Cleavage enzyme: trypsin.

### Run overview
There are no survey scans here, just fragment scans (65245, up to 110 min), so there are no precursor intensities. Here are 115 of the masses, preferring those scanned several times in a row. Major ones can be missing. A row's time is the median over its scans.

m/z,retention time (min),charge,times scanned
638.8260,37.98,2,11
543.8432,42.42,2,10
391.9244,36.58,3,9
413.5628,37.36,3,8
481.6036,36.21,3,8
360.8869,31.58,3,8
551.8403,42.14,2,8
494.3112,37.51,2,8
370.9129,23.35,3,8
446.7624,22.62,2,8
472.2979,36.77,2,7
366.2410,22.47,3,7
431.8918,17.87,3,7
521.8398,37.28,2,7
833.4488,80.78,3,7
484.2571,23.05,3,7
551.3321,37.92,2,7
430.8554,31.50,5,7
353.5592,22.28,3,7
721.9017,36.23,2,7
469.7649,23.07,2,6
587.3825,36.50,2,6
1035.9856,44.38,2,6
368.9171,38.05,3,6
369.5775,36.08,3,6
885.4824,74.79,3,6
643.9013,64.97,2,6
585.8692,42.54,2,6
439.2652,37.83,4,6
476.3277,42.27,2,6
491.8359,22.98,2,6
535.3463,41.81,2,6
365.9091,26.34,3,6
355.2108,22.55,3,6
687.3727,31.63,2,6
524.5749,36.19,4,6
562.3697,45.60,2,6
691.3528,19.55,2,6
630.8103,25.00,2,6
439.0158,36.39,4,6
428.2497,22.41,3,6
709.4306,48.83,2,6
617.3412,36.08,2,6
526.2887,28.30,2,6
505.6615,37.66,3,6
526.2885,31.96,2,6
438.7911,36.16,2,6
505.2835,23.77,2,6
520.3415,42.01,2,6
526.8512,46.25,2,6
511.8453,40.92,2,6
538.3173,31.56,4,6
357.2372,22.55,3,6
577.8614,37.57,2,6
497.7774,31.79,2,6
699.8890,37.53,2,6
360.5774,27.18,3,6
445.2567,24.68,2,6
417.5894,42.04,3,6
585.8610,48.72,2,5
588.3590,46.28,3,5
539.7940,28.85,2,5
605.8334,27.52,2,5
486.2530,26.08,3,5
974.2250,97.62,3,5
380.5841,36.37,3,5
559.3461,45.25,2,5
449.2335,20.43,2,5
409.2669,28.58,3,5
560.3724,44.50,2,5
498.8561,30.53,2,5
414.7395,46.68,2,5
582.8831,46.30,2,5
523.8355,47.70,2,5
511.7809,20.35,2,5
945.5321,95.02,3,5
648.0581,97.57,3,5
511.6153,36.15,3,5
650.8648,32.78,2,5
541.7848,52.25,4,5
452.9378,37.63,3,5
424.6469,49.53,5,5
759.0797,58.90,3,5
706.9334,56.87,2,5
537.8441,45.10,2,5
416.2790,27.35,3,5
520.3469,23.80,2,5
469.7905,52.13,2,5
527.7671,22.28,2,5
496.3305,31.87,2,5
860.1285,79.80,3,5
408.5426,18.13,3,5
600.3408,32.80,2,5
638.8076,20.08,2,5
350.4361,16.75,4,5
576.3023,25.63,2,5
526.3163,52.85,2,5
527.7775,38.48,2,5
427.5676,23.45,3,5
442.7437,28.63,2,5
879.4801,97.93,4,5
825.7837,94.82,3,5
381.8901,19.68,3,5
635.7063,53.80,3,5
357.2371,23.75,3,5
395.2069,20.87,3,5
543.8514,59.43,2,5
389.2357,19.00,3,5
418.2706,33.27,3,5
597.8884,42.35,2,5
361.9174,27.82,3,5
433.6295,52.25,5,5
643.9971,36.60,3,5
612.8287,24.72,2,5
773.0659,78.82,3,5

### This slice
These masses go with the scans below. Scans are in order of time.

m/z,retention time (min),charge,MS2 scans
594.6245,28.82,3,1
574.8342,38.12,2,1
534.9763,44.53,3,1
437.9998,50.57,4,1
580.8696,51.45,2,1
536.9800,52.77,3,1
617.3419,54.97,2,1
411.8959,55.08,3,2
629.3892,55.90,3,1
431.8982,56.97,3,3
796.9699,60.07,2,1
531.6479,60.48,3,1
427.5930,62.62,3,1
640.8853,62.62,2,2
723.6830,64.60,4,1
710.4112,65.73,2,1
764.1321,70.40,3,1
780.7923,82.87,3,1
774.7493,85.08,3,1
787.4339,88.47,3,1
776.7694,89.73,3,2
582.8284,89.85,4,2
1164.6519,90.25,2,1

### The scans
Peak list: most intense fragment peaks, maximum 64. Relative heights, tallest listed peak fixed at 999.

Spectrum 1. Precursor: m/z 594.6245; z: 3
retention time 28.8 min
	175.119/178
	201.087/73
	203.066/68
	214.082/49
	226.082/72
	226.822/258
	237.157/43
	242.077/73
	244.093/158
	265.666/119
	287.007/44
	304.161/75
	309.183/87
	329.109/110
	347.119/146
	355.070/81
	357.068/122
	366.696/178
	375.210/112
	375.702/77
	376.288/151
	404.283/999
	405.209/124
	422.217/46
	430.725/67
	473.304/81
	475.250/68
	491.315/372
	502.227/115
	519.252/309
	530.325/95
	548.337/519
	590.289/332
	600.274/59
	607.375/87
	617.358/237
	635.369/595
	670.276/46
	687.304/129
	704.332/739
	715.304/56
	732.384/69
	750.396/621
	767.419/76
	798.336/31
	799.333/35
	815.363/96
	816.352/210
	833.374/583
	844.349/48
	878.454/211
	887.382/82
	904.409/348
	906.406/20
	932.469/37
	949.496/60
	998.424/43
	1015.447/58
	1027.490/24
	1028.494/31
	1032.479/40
Suggested sequence: (tmtpro)-VSGSDQAENANTER, probability 99%
Identified fragments: y1 = 175.119, internal AE = 201.087, internal SD = 203.066, internal DQ = 244.093, y2 = 304.161, internal SGSD = 347.119, a1 = 376.288, b1 = 404.283, y3 = 405.209, b2-H2O = 473.304, b2 = 491.315, y4-NH3 = 502.227, y4 = 519.252, b3-H2O = 530.325, b3 = 548.337, y5 = 590.289, a4 = 607.375, b4-H2O = 617.358, b4 = 635.369, y6-NH3 = 687.304, y6 = 704.332, b5-H2O = 732.384, b5 = 750.396, y7-H2O = 815.363, y7-NH3 = 816.352, y7 = 833.374, b6 = 878.454, y8-NH3 = 887.382, y8 = 904.409, b7-NH3 = 932.469, b7 = 949.496, y9-NH3 = 1015.447, y9 = 1032.479

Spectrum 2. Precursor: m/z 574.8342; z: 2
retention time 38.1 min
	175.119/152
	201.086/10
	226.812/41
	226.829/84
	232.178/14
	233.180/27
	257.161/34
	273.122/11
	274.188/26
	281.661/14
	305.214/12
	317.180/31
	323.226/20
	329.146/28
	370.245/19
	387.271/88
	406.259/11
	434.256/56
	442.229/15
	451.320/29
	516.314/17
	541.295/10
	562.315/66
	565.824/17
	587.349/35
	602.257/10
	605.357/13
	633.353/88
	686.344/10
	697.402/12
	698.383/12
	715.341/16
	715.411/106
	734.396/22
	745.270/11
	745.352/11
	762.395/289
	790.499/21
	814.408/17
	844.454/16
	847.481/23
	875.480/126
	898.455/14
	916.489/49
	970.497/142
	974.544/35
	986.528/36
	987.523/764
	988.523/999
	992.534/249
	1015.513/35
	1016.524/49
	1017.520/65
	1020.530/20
Suggested sequence: (tmtpro)-EQAEIVR, probability 99%
Identified fragments: y1 = 175.119, y2-NH3 = 257.161, y2 = 274.188, tag ion = 305.214, internal QAE = 329.146, y3-NH3 = 370.245, y3 = 387.271, a1 = 406.259, b1 = 434.256, internal QAEI = 442.229, y4 = 516.314, b2 = 562.315, prec-H2O++ = 565.824, y5 = 587.349, a3 = 605.357, b3 = 633.353, y6-H2O = 697.402, y6-NH3 = 698.383, y6 = 715.411, a4 = 734.396, b4 = 762.395, a5 = 847.481, b5 = 875.480, b6 = 974.544

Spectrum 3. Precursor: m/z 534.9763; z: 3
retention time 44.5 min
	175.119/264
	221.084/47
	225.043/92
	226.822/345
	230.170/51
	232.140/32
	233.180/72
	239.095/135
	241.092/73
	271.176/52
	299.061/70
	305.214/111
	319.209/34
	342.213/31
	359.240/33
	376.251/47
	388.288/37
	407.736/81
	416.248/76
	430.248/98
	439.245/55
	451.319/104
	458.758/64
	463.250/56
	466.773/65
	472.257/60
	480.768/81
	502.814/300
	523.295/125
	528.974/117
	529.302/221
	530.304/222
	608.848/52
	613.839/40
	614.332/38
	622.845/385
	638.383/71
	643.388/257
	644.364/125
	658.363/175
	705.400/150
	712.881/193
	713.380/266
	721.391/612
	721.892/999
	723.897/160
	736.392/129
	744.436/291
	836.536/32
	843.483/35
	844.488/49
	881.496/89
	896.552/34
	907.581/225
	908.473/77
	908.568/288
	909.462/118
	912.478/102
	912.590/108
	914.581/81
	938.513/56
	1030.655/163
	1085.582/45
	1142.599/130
Suggested sequence: (tmtpro)-RGFGHTLGNALR, probability 99%
Identified fragments: y1 = 175.119, y2-NH3 = 271.176, tag ion = 305.214, y3-NH3 = 342.213, y3 = 359.240, b5++ = 430.248, b6-NH3++ = 472.257, b6++ = 480.768, prec-H2O+++ = 528.974, prec-NH3+++ = 529.302, y5 = 530.304, b9-H2O++ = 613.839, b9-NH3++ = 614.332, b9++ = 622.845, y6 = 643.388, b10++ = 658.363, b4-NH3 = 705.400, y7 = 744.436, y8 = 881.496, y9 = 938.513, y10 = 1085.582, y11 = 1142.599

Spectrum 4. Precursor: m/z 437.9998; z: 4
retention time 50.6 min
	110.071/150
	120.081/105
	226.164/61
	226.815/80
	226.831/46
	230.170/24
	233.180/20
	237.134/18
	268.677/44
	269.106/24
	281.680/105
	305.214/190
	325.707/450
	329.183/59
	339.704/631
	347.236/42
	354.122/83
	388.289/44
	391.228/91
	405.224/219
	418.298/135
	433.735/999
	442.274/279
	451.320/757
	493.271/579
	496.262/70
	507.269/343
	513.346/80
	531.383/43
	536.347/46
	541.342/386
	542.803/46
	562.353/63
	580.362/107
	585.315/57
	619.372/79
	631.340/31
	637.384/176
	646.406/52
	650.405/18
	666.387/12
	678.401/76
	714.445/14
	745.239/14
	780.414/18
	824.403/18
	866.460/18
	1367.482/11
Suggested sequence: (tmtpro)-HVHMGFVGEK(tmtpro), probability 99%
Identified fragments: imm. H = 110.071, imm. F = 120.081, y1++ = 226.164, internal VH = 237.134, internal HM = 269.106, y2-H2O++ = 281.680, tag ion = 305.214, b3++ = 339.704, b4++ = 405.224, b5++ = 433.735, b1 = 442.274, y1 = 451.320, b6++ = 507.269, a2 = 513.346, b2 = 541.342, y2-H2O = 562.353, y2 = 580.362, b8++ = 585.315, y3-H2O = 619.372, y3 = 637.384, a3 = 650.405, b3 = 678.401, b5 = 866.460

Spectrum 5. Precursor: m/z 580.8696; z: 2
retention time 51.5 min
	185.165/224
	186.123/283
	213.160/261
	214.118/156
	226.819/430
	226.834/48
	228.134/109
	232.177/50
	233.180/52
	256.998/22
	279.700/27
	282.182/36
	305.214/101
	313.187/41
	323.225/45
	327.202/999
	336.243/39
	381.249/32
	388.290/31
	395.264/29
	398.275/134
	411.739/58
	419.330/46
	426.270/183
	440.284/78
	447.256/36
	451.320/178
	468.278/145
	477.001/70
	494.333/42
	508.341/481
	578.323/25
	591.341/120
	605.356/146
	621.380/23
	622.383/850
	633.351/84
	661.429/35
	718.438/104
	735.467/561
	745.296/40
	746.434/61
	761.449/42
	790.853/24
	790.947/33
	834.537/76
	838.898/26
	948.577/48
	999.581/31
Suggested sequence: VINVINGK(tmtpro), probability 99%
Identified fragments: a2 = 185.165, internal NV-CO = 186.123, b2 = 213.160, internal NV = 214.118, internal IN = 228.134, tag ion = 305.214, b3 = 327.202, a4 = 398.275, b4 = 426.270, internal INVI = 440.284, y1 = 451.320, y2 = 508.341, y3-NH3 = 605.356, y3 = 622.383, y4-NH3 = 718.438, y4 = 735.467, y5 = 834.537, y6 = 948.577

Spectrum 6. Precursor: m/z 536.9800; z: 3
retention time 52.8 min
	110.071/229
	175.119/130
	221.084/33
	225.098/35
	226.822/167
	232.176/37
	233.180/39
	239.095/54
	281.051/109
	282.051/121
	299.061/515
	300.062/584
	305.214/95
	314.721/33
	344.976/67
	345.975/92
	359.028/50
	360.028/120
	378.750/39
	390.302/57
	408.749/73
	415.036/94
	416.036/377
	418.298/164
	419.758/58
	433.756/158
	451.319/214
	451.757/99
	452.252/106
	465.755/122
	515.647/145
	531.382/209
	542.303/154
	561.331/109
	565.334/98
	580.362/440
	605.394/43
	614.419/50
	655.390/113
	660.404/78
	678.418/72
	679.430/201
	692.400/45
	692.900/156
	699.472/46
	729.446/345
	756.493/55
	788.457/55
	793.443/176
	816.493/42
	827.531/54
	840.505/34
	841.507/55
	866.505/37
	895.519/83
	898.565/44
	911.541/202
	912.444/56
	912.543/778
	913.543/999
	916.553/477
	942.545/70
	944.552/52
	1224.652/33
Suggested sequence: (tmtpro)-M(ox)LIDHVEK(tmtpro), probability 99%
Identified fragments: imm. H = 110.071, tag ion = 305.214, y4++ = 408.749, y1 = 451.319, b1 = 452.252, b5++ = 465.755, prec-CH4SO+++ = 515.647, b2 = 565.334, y2 = 580.362, b3-CH4SO = 614.419, b3-H2O = 660.404, b3 = 678.418, y3 = 679.430, b4-CH4SO = 729.446, b4 = 793.443, y4 = 816.493, b5-CH4SO = 866.505

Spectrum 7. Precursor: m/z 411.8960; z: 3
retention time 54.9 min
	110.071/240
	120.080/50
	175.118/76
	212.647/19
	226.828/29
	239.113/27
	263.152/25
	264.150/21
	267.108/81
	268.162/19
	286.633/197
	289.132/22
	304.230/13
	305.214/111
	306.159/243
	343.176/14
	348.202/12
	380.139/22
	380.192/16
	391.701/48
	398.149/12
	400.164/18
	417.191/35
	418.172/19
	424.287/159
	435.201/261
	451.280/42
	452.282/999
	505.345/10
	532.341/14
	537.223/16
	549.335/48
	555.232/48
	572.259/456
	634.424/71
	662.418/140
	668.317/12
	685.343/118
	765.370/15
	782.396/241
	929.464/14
Suggested sequence: (tmtpro)-FPLHEMR, probability 99%
Identified fragments: imm. H = 110.071, imm. F = 120.080, y1 = 175.118, internal HE-CO = 239.113, internal HE = 267.108, y4++ = 286.633, y2-NH3 = 289.132, tag ion = 305.214, y2 = 306.159, y5++ = 343.176, internal PLH = 348.202, internal HEM-H2O = 380.139, internal LHE = 380.192, y6++ = 391.701, internal HEM = 398.149, y3-H2O = 417.191, y3-NH3 = 418.172, a1 = 424.287, y3 = 435.201, b1 = 452.282, b2 = 549.335, y4-NH3 = 555.232, y4 = 572.259, a3 = 634.424, b3 = 662.418, y5-NH3 = 668.317, y5 = 685.343, y6-NH3 = 765.370, y6 = 782.396

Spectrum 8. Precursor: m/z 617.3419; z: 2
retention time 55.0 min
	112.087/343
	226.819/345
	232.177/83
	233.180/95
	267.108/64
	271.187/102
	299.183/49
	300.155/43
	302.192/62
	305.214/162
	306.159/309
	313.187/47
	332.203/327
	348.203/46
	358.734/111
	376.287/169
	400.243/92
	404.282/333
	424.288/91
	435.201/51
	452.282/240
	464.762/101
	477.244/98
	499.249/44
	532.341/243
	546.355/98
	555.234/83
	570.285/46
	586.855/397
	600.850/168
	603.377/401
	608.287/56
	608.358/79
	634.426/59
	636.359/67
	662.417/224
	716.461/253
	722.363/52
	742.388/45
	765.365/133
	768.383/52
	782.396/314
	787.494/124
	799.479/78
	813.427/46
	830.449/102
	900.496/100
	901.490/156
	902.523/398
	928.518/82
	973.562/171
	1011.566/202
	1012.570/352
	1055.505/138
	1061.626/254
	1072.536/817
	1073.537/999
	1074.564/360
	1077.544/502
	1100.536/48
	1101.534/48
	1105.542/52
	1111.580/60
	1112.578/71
The same neutral mass as scan 7, at another charge and at about the same time. Shared peaks include scan 7's b1, b3, y2, y3 and y6.
Suggested sequence: (tmtpro)-FPLHEMR, probability 90%
Identified fragments: imm. R-NH3 = 112.087, tag ion = 305.214, y2 = 306.159, b4++ = 400.243, a1 = 424.288, y3 = 435.201, b1 = 452.282, b5++ = 464.762, y4-NH3 = 555.234, a3 = 634.426, b3 = 662.417, y6-NH3 = 765.365, y6 = 782.396, b4 = 799.479, b5 = 928.518

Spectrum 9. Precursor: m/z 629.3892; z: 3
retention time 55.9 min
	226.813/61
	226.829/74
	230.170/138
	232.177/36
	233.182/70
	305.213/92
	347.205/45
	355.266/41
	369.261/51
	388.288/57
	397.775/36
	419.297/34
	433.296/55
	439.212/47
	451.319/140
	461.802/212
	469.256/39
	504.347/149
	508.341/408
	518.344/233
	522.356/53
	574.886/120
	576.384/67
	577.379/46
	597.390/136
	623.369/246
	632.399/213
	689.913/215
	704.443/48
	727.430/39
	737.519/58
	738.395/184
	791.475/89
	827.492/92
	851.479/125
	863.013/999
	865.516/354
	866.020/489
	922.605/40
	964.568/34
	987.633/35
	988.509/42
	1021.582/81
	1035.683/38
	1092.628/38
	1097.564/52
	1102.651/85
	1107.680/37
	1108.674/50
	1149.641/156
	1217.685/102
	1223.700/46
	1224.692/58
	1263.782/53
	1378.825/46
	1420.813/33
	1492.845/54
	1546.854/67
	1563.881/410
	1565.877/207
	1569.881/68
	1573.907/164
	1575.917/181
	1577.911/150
Suggested sequence: (tmtpro)-K(tmtpro)GAGLLDDGK(tmtpro), probability 99%
Identified fragments: tag ion = 305.213, b1++ = 369.261, b2++ = 397.775, b3++ = 433.296, y1 = 451.319, b4++ = 461.802, y2 = 508.341, b5++ = 518.344, b6++ = 574.886, y3 = 623.369, b7++ = 632.399, b8++ = 689.913, b1 = 737.519, y4 = 738.395, y5 = 851.479, b4 = 922.605, y6 = 964.568, y7 = 1021.582, b5 = 1035.683, y8 = 1092.628, y9 = 1149.641, b7 = 1263.782, b8 = 1378.825

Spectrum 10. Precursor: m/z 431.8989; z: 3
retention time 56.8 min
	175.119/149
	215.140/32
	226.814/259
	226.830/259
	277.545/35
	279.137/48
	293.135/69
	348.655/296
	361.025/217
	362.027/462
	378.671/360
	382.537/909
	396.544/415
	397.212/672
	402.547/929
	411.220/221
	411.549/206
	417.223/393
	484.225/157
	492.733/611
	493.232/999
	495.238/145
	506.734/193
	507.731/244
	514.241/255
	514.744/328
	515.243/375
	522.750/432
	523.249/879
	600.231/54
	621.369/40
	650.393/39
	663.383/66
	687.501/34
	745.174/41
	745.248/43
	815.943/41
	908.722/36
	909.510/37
Suggested sequence: unidentified

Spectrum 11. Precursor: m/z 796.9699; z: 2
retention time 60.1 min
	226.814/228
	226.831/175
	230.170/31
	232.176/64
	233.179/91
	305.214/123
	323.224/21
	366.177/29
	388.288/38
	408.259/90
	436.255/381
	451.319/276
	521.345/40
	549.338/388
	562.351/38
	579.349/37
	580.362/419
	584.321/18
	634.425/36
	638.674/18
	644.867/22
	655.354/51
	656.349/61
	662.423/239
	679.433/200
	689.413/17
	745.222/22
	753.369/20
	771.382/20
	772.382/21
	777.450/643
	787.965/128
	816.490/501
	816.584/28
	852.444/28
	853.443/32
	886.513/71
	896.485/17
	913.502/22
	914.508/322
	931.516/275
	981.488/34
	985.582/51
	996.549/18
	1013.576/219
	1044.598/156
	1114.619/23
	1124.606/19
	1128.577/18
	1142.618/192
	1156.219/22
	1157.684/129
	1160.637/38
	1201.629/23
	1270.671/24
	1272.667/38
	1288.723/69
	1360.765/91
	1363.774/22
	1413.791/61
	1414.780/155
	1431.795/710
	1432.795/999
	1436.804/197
Relative to scan 6, the neutral mass is about 15.99 Da lighter. Shared peaks include scan 6's y1, y2, y3 and y4. Moved by the same mass: that scan's b1 to 436.255, b2 to 549.338, b3 to 662.423, b4 to 777.450.
Suggested sequence: (tmtpro)-MLIDHVEK(tmtpro), probability 99%
Identified fragments: tag ion = 305.214, internal IDH = 366.177, a1 = 408.259, b1 = 436.255, y1 = 451.319, a2 = 521.345, b2 = 549.338, y2-H2O = 562.351, y7++ = 579.349, y2 = 580.362, a3 = 634.425, b3 = 662.423, y3 = 679.433, b4 = 777.450, prec-H2O++ = 787.965, y4 = 816.490, a5 = 886.513, y5-H2O = 913.502, b5 = 914.508, y5 = 931.516, a6 = 985.582, b6 = 1013.576, y6 = 1044.598, a7 = 1114.619, b7-H2O = 1124.606, b7 = 1142.618, y7 = 1157.684

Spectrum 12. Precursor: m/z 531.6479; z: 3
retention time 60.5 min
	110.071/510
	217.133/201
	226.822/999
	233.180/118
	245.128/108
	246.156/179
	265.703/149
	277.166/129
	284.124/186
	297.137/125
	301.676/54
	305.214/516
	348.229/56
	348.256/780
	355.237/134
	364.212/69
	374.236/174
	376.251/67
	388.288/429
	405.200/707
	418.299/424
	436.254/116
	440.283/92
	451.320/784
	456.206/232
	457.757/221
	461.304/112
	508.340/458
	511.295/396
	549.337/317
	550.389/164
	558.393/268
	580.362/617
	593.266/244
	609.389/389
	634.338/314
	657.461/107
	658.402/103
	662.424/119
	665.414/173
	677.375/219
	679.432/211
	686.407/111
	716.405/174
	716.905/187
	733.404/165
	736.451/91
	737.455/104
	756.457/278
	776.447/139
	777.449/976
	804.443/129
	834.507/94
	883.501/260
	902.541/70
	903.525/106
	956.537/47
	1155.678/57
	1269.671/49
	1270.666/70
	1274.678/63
The same neutral mass as scan 11, in a different charge state and at about the same time. Shared peaks include scan 11's b1, b2, b3, b4, y1, y2 and y3.
Suggested sequence: (tmtpro)-MLIDHVEK(tmtpro), probability 99%
Identified fragments: imm. H = 110.071, tag ion = 305.214, b1 = 436.254, y1 = 451.320, b5++ = 457.757, b2 = 549.337, y2 = 580.362, b3 = 662.424, y3 = 679.432, b4 = 777.449

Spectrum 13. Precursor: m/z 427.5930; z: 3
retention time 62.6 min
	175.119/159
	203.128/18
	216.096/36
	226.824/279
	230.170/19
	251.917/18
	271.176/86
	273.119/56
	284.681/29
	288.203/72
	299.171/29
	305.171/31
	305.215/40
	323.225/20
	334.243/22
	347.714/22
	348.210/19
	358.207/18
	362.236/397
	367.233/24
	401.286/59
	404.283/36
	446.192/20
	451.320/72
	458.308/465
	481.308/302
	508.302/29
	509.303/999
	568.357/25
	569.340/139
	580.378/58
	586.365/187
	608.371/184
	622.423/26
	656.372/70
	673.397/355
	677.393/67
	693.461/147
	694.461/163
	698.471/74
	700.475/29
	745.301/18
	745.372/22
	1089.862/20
Suggested sequence: (tmtpro)-GFVSQGIIR, probability 99%
Identified fragments: y1 = 175.119, internal SQ = 216.096, y2-NH3 = 271.176, internal SQG = 273.119, y2 = 288.203, internal QGI = 299.171, tag ion = 305.215, a1 = 334.243, b1 = 362.236, y3 = 401.286, y4 = 458.308, a2 = 481.308, b2 = 509.303, y5-NH3 = 569.340, a3 = 580.378, y5 = 586.365, b3 = 608.371, y6-NH3 = 656.372, y6 = 673.397, b4-H2O = 677.393

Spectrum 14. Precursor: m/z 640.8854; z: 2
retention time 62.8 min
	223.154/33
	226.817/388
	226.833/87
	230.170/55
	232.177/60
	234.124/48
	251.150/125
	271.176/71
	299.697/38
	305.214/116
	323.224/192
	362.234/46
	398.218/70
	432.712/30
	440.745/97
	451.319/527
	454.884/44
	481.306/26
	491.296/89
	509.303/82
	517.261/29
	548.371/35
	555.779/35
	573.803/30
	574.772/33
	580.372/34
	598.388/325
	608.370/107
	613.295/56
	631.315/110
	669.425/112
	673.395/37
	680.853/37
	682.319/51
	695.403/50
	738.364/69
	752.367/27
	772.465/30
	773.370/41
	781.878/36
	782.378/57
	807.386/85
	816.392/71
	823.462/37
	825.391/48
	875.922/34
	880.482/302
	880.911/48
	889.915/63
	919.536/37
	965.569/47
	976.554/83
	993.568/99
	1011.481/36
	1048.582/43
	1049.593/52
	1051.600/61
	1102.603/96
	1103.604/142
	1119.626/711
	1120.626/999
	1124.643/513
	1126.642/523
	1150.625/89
Same neutral mass as scan 13, in a different charge state and at about the same time. The peaks in common include scan 13's b1, b2, b3 and y6.
Suggested sequence: (tmtpro)-GFVSQGIIR, probability 90%
Identified fragments: y2-NH3 = 271.176, tag ion = 305.214, b1 = 362.234, a2 = 481.306, b2-H2O = 491.296, b2 = 509.303, a3 = 580.372, b3 = 608.370, y6 = 673.395, b4 = 695.403, y7 = 772.465, b5 = 823.462, b6 = 880.482, y8 = 919.536, a7 = 965.569, b7 = 993.568

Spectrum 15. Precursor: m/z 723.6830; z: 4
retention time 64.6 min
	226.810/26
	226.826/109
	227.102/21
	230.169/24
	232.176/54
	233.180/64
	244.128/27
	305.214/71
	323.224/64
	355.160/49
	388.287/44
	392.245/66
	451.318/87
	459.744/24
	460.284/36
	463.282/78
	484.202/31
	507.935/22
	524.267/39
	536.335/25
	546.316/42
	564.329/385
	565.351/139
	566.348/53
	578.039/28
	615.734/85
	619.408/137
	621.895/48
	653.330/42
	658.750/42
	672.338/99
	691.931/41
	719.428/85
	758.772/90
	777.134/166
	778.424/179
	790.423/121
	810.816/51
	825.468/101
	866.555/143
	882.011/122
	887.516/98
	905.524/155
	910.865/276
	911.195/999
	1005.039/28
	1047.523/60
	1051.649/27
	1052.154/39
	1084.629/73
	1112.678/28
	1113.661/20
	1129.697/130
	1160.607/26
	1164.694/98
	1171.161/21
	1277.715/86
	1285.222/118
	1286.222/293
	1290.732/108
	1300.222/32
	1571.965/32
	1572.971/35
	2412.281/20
Suggested sequence: (tmtpro)-SATPEQELGK(tmtpro)LPLGSRPAK(tmtpro), probability 99%
Identified fragments: tag ion = 305.214, internal PEQ = 355.160, b1 = 392.245, y1 = 451.318, y6++ = 460.284, b2 = 463.282, internal PEQE = 484.202, a3 = 536.335, b3-H2O = 546.316, b3 = 564.329, y8++ = 565.351, y11+++ = 578.039, y12+++ = 615.734, y3 = 619.408, y9++ = 621.895, y13+++ = 658.750, prec-NH3++++ = 719.428, b5 = 790.423, b10++ = 825.468, y11++ = 866.555, b11++ = 882.011, b7 = 1047.523, y14++ = 1051.649, y14++ M+1 = 1052.154, y8-NH3 = 1112.678, y8 = 1129.697, b8 = 1160.607, y16++ = 1164.694

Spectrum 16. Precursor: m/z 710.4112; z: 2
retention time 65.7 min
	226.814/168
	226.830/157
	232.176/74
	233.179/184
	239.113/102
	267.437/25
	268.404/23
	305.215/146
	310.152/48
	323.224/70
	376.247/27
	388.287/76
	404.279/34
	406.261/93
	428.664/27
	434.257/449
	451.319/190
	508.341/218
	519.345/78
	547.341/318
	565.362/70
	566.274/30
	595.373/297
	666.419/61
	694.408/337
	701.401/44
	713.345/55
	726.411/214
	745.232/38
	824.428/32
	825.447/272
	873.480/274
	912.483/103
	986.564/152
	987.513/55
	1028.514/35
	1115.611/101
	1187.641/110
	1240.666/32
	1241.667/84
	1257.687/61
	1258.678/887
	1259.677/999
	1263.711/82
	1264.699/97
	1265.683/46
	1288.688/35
Suggested sequence: (tmtpro)-EIFMSGK(tmtpro), probability 99%
Identified fragments: tag ion = 305.215, a1 = 406.261, b1 = 434.257, y1 = 451.319, y2 = 508.341, a2 = 519.345, b2 = 547.341, y3 = 595.373, a3 = 666.419, b3 = 694.408, prec-H2O++ = 701.401, y4 = 726.411, b4 = 825.447, y5 = 873.480, b5 = 912.483, y6 = 986.564

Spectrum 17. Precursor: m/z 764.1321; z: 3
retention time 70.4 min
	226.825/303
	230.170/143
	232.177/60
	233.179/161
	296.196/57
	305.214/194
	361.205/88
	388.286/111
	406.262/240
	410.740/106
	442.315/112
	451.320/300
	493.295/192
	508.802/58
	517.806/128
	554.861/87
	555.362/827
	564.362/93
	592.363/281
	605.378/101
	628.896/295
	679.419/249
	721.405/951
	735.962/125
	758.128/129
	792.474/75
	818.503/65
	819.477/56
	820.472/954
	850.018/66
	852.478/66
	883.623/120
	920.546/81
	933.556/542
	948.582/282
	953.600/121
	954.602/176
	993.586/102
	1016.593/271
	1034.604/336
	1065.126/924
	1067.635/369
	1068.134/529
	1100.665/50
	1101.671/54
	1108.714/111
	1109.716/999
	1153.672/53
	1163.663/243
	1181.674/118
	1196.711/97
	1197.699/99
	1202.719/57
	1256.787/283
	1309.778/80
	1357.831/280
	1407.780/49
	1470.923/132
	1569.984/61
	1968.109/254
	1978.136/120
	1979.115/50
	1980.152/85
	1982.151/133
Suggested sequence: (tmtpro)-TSVEVITFPEK(tmtpro)K(tmtpro), probability 99%
Identified fragments: tag ion = 305.214, b1 = 406.262, y2++ = 442.315, y1 = 451.320, b2 = 493.295, y4++ = 555.362, a3 = 564.362, b3 = 592.363, y5++ = 628.896, y6++ = 679.419, b4 = 721.405, y7++ = 735.962, prec-H2O+++ = 758.128, a5 = 792.474, b5 = 820.472, y9++ = 850.018, y2 = 883.623, b11++ = 920.546, b6 = 933.556, b7-H2O = 1016.593, b7 = 1034.604, y4 = 1109.716, a8 = 1153.672, b8-H2O = 1163.663, b8 = 1181.674, y5 = 1256.787, y6 = 1357.831, b10 = 1407.780, y7 = 1470.923, y8 = 1569.984

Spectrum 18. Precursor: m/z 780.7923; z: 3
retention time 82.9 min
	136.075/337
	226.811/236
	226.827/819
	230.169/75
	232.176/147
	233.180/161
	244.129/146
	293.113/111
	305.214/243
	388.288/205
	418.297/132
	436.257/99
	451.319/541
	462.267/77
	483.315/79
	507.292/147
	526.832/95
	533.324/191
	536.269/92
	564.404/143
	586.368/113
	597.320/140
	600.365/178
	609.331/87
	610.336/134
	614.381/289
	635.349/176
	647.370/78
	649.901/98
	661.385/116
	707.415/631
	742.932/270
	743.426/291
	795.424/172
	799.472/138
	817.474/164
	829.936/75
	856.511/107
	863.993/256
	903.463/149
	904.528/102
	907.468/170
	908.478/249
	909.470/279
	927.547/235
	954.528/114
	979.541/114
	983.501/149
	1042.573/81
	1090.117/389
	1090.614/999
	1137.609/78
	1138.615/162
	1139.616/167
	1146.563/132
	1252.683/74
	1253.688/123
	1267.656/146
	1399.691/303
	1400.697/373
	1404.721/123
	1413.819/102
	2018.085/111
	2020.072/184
Suggested sequence: (tmtpro)-IDK(tmtpro)SFVDALEYK(tmtpro), probability 99%
Identified fragments: imm. Y = 136.075, tag ion = 305.214, b1 = 418.297, y1 = 451.319, b3++ = 483.315, b4++ = 526.832, b2 = 533.324, b5++ = 600.365, y2 = 614.381, b6++ = 649.901, b7++ = 707.415, b8++ = 742.932, y3 = 743.426, b9++ = 799.472, y4 = 856.511, b10++ = 863.993, y10++ = 904.528, y5 = 927.547, y6 = 1042.573, b7 = 1413.819

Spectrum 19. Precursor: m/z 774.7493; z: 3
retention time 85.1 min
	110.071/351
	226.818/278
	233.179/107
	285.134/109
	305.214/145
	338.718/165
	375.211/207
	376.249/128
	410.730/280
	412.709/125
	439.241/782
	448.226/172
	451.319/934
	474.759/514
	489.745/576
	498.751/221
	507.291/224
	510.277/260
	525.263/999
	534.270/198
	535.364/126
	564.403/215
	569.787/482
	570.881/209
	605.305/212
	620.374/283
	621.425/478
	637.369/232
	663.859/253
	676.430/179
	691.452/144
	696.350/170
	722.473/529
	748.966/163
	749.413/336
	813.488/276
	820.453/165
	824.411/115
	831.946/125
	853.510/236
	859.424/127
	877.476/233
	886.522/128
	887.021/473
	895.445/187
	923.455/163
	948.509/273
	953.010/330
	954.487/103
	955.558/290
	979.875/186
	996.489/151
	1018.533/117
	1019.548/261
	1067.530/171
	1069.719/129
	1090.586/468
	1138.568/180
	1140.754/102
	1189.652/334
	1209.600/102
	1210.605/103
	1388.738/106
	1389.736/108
Suggested sequence: (tmtpro)-FEDQATAAAM(ox)LMTGIK(tmtpro), probability 98%
Identified fragments: tag ion = 305.214, y1 = 451.319, y2 = 564.403, y3 = 621.425, b3 = 696.350, y4 = 722.473, b4 = 824.411, y5 = 853.510, b5 = 895.445, b6 = 996.489, b7 = 1067.530, b8 = 1138.568, b9 = 1209.600, b9 M+1 = 1210.605

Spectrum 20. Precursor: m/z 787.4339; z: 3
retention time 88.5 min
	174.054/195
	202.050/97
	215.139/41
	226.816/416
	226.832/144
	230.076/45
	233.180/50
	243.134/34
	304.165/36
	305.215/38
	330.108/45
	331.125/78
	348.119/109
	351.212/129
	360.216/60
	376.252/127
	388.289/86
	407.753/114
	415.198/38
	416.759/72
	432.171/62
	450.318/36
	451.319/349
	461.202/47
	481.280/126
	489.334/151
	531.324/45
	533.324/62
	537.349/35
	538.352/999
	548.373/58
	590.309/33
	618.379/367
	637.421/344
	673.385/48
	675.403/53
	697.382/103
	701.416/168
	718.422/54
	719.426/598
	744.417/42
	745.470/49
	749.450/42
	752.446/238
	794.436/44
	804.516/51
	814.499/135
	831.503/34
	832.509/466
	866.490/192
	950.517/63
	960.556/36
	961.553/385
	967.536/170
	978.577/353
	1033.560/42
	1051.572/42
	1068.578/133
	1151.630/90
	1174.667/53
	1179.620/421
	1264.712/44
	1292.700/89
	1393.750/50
Suggested sequence: (tmtpro)-ALETLEW(diox)LTTNDVSK(tmtpro), probability 90%
Identified fragments: internal TL = 215.139, internal ND = 230.076, internal LE = 243.134, tag ion = 305.215, internal EW(diox)-H2O = 330.108, internal TND = 331.125, internal EW(diox) = 348.119, b1 = 376.252, internal TTND = 432.171, y1 = 451.319, internal LEW(diox) = 461.202, b2 = 489.334, y2 = 538.352, b3 = 618.379, y3 = 637.421, b4-H2O = 701.416, b4 = 719.426, y4 = 752.446, a5 = 804.516, b5-H2O = 814.499, b5 = 832.509, y5 = 866.490, y6-NH3 = 950.517, b6 = 961.553, y6 = 967.536, y7 = 1068.578, a7 = 1151.630, b7 = 1179.620, a8 = 1264.712, b8 = 1292.700, b9 = 1393.750

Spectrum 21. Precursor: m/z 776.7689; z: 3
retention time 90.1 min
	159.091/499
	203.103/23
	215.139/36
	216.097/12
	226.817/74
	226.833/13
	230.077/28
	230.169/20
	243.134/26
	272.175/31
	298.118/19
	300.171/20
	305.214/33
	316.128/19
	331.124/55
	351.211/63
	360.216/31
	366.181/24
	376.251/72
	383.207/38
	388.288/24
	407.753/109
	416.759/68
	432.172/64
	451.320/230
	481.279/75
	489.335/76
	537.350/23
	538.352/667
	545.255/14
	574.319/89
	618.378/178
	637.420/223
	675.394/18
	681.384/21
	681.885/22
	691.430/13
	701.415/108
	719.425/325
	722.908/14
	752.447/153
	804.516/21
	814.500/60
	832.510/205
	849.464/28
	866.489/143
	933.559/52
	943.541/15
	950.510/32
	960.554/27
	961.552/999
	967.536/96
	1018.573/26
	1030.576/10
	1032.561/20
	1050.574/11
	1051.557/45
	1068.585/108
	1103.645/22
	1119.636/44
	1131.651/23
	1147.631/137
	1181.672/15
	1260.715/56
Relative to scan 20, this peptide measures about 31.99 Da lighter. The peaks in common include scan 20's b6, y1, y2, y3, y4, y5, y6 and y7. Shifted by that mass: that scan's b7 to 1147.631, b8 to 1260.715.
Suggested sequence: (tmtpro)-ALETLEWLTTNDVSK(tmtpro), probability 99%
Identified fragments: imm. W = 159.091, internal TT = 203.103, internal TL = 215.139, internal TN = 216.097, internal ND = 230.077, internal LE = 243.134, internal WL-CO = 272.175, internal EW-H2O = 298.118, internal WL = 300.171, tag ion = 305.214, internal EW = 316.128, internal TND = 331.124, b1 = 376.251, internal TTND = 432.172, y1 = 451.320, b2 = 489.335, y2 = 538.352, b3 = 618.378, y3 = 637.420, a4 = 691.430, b4-H2O = 701.415, b4 = 719.425, y4 = 752.447, a5 = 804.516, b5-H2O = 814.500, b5 = 832.510, y5-NH3 = 849.464, y5 = 866.489, a6 = 933.559, b6-H2O = 943.541, y6-NH3 = 950.510, b6 = 961.552, y6 = 967.536, y7-H2O = 1050.574, y7-NH3 = 1051.557, y7 = 1068.585, a7 = 1119.636, b7 = 1147.631, y8 = 1181.672, b8 = 1260.715

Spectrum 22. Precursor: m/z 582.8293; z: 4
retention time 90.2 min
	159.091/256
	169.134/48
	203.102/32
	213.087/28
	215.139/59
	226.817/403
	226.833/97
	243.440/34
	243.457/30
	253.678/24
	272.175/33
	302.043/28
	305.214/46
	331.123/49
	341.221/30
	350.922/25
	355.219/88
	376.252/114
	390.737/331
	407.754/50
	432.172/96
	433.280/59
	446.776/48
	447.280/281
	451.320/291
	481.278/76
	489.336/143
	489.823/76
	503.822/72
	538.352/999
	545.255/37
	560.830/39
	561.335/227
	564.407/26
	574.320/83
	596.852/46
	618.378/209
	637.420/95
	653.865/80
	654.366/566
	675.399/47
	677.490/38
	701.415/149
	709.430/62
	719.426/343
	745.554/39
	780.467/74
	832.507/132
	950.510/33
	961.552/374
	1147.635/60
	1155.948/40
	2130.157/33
The same neutral mass as scan 21, in a different charge state and at about the same time. Recurring here: scan 21's b3, b4, b5, b6, b7, y1, y2 and y3.
Suggested sequence: (tmtpro)-ALETLEWLTTNDVSK(tmtpro), probability 99%
Identified fragments: imm. W = 159.091, internal TT = 203.102, internal TL = 215.139, tag ion = 305.214, internal TND = 331.123, b1 = 376.252, internal TTND = 432.172, y1 = 451.320, b2 = 489.336, y2 = 538.352, b3 = 618.378, y3 = 637.420, b4-H2O = 701.415, b4 = 719.426, b5 = 832.507, y6-NH3 = 950.510, b6 = 961.552, b7 = 1147.635

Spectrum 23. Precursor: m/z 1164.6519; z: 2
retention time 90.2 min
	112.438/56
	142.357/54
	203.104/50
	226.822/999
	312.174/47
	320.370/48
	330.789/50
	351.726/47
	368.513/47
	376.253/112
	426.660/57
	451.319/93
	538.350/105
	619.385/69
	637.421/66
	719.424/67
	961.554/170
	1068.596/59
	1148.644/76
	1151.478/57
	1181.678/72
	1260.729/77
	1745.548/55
The same neutral mass as scan 22, at another charge and at about the same time. Shared peaks include that scan's b1, b4, b6, y1, y2 and y3.
Suggested sequence: (tmtpro)-ALETLEWLTTNDVSK(tmtpro), probability 99%
Identified fragments: b1 = 376.253, y1 = 451.319, y2 = 538.350, y3 = 637.421, b4 = 719.424, b6 = 961.554, y7 = 1068.596, y8 = 1181.678, b8 = 1260.729

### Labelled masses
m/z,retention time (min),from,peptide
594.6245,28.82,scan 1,(tmtpro)-VSGSDQAENANTER
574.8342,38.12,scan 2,(tmtpro)-EQAEIVR
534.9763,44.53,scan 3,(tmtpro)-RGFGHTLGNALR
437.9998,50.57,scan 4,(tmtpro)-HVHMGFVGEK(tmtpro)
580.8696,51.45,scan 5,VINVINGK(tmtpro)
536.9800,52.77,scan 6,(tmtpro)-M(ox)LIDHVEK(tmtpro)
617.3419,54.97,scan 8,(tmtpro)-FPLHEMR
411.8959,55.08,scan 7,(tmtpro)-FPLHEMR
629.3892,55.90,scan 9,(tmtpro)-K(tmtpro)GAGLLDDGK(tmtpro)
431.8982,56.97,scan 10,no label
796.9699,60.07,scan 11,(tmtpro)-MLIDHVEK(tmtpro)
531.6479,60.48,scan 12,(tmtpro)-MLIDHVEK(tmtpro)
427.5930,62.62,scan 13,(tmtpro)-GFVSQGIIR
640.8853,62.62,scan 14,(tmtpro)-GFVSQGIIR
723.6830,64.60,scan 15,(tmtpro)-SATPEQELGK(tmtpro)LPLGSRPAK(tmtpro)
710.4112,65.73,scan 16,(tmtpro)-EIFMSGK(tmtpro)
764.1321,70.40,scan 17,(tmtpro)-TSVEVITFPEK(tmtpro)K(tmtpro)
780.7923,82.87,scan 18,(tmtpro)-IDK(tmtpro)SFVDALEYK(tmtpro)
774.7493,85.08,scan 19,(tmtpro)-FEDQATAAAM(ox)LMTGIK(tmtpro)
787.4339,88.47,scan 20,(tmtpro)-ALETLEW(diox)LTTNDVSK(tmtpro)
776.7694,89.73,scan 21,(tmtpro)-ALETLEWLTTNDVSK(tmtpro)
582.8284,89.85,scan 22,(tmtpro)-ALETLEWLTTNDVSK(tmtpro)
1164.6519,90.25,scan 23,(tmtpro)-ALETLEWLTTNDVSK(tmtpro)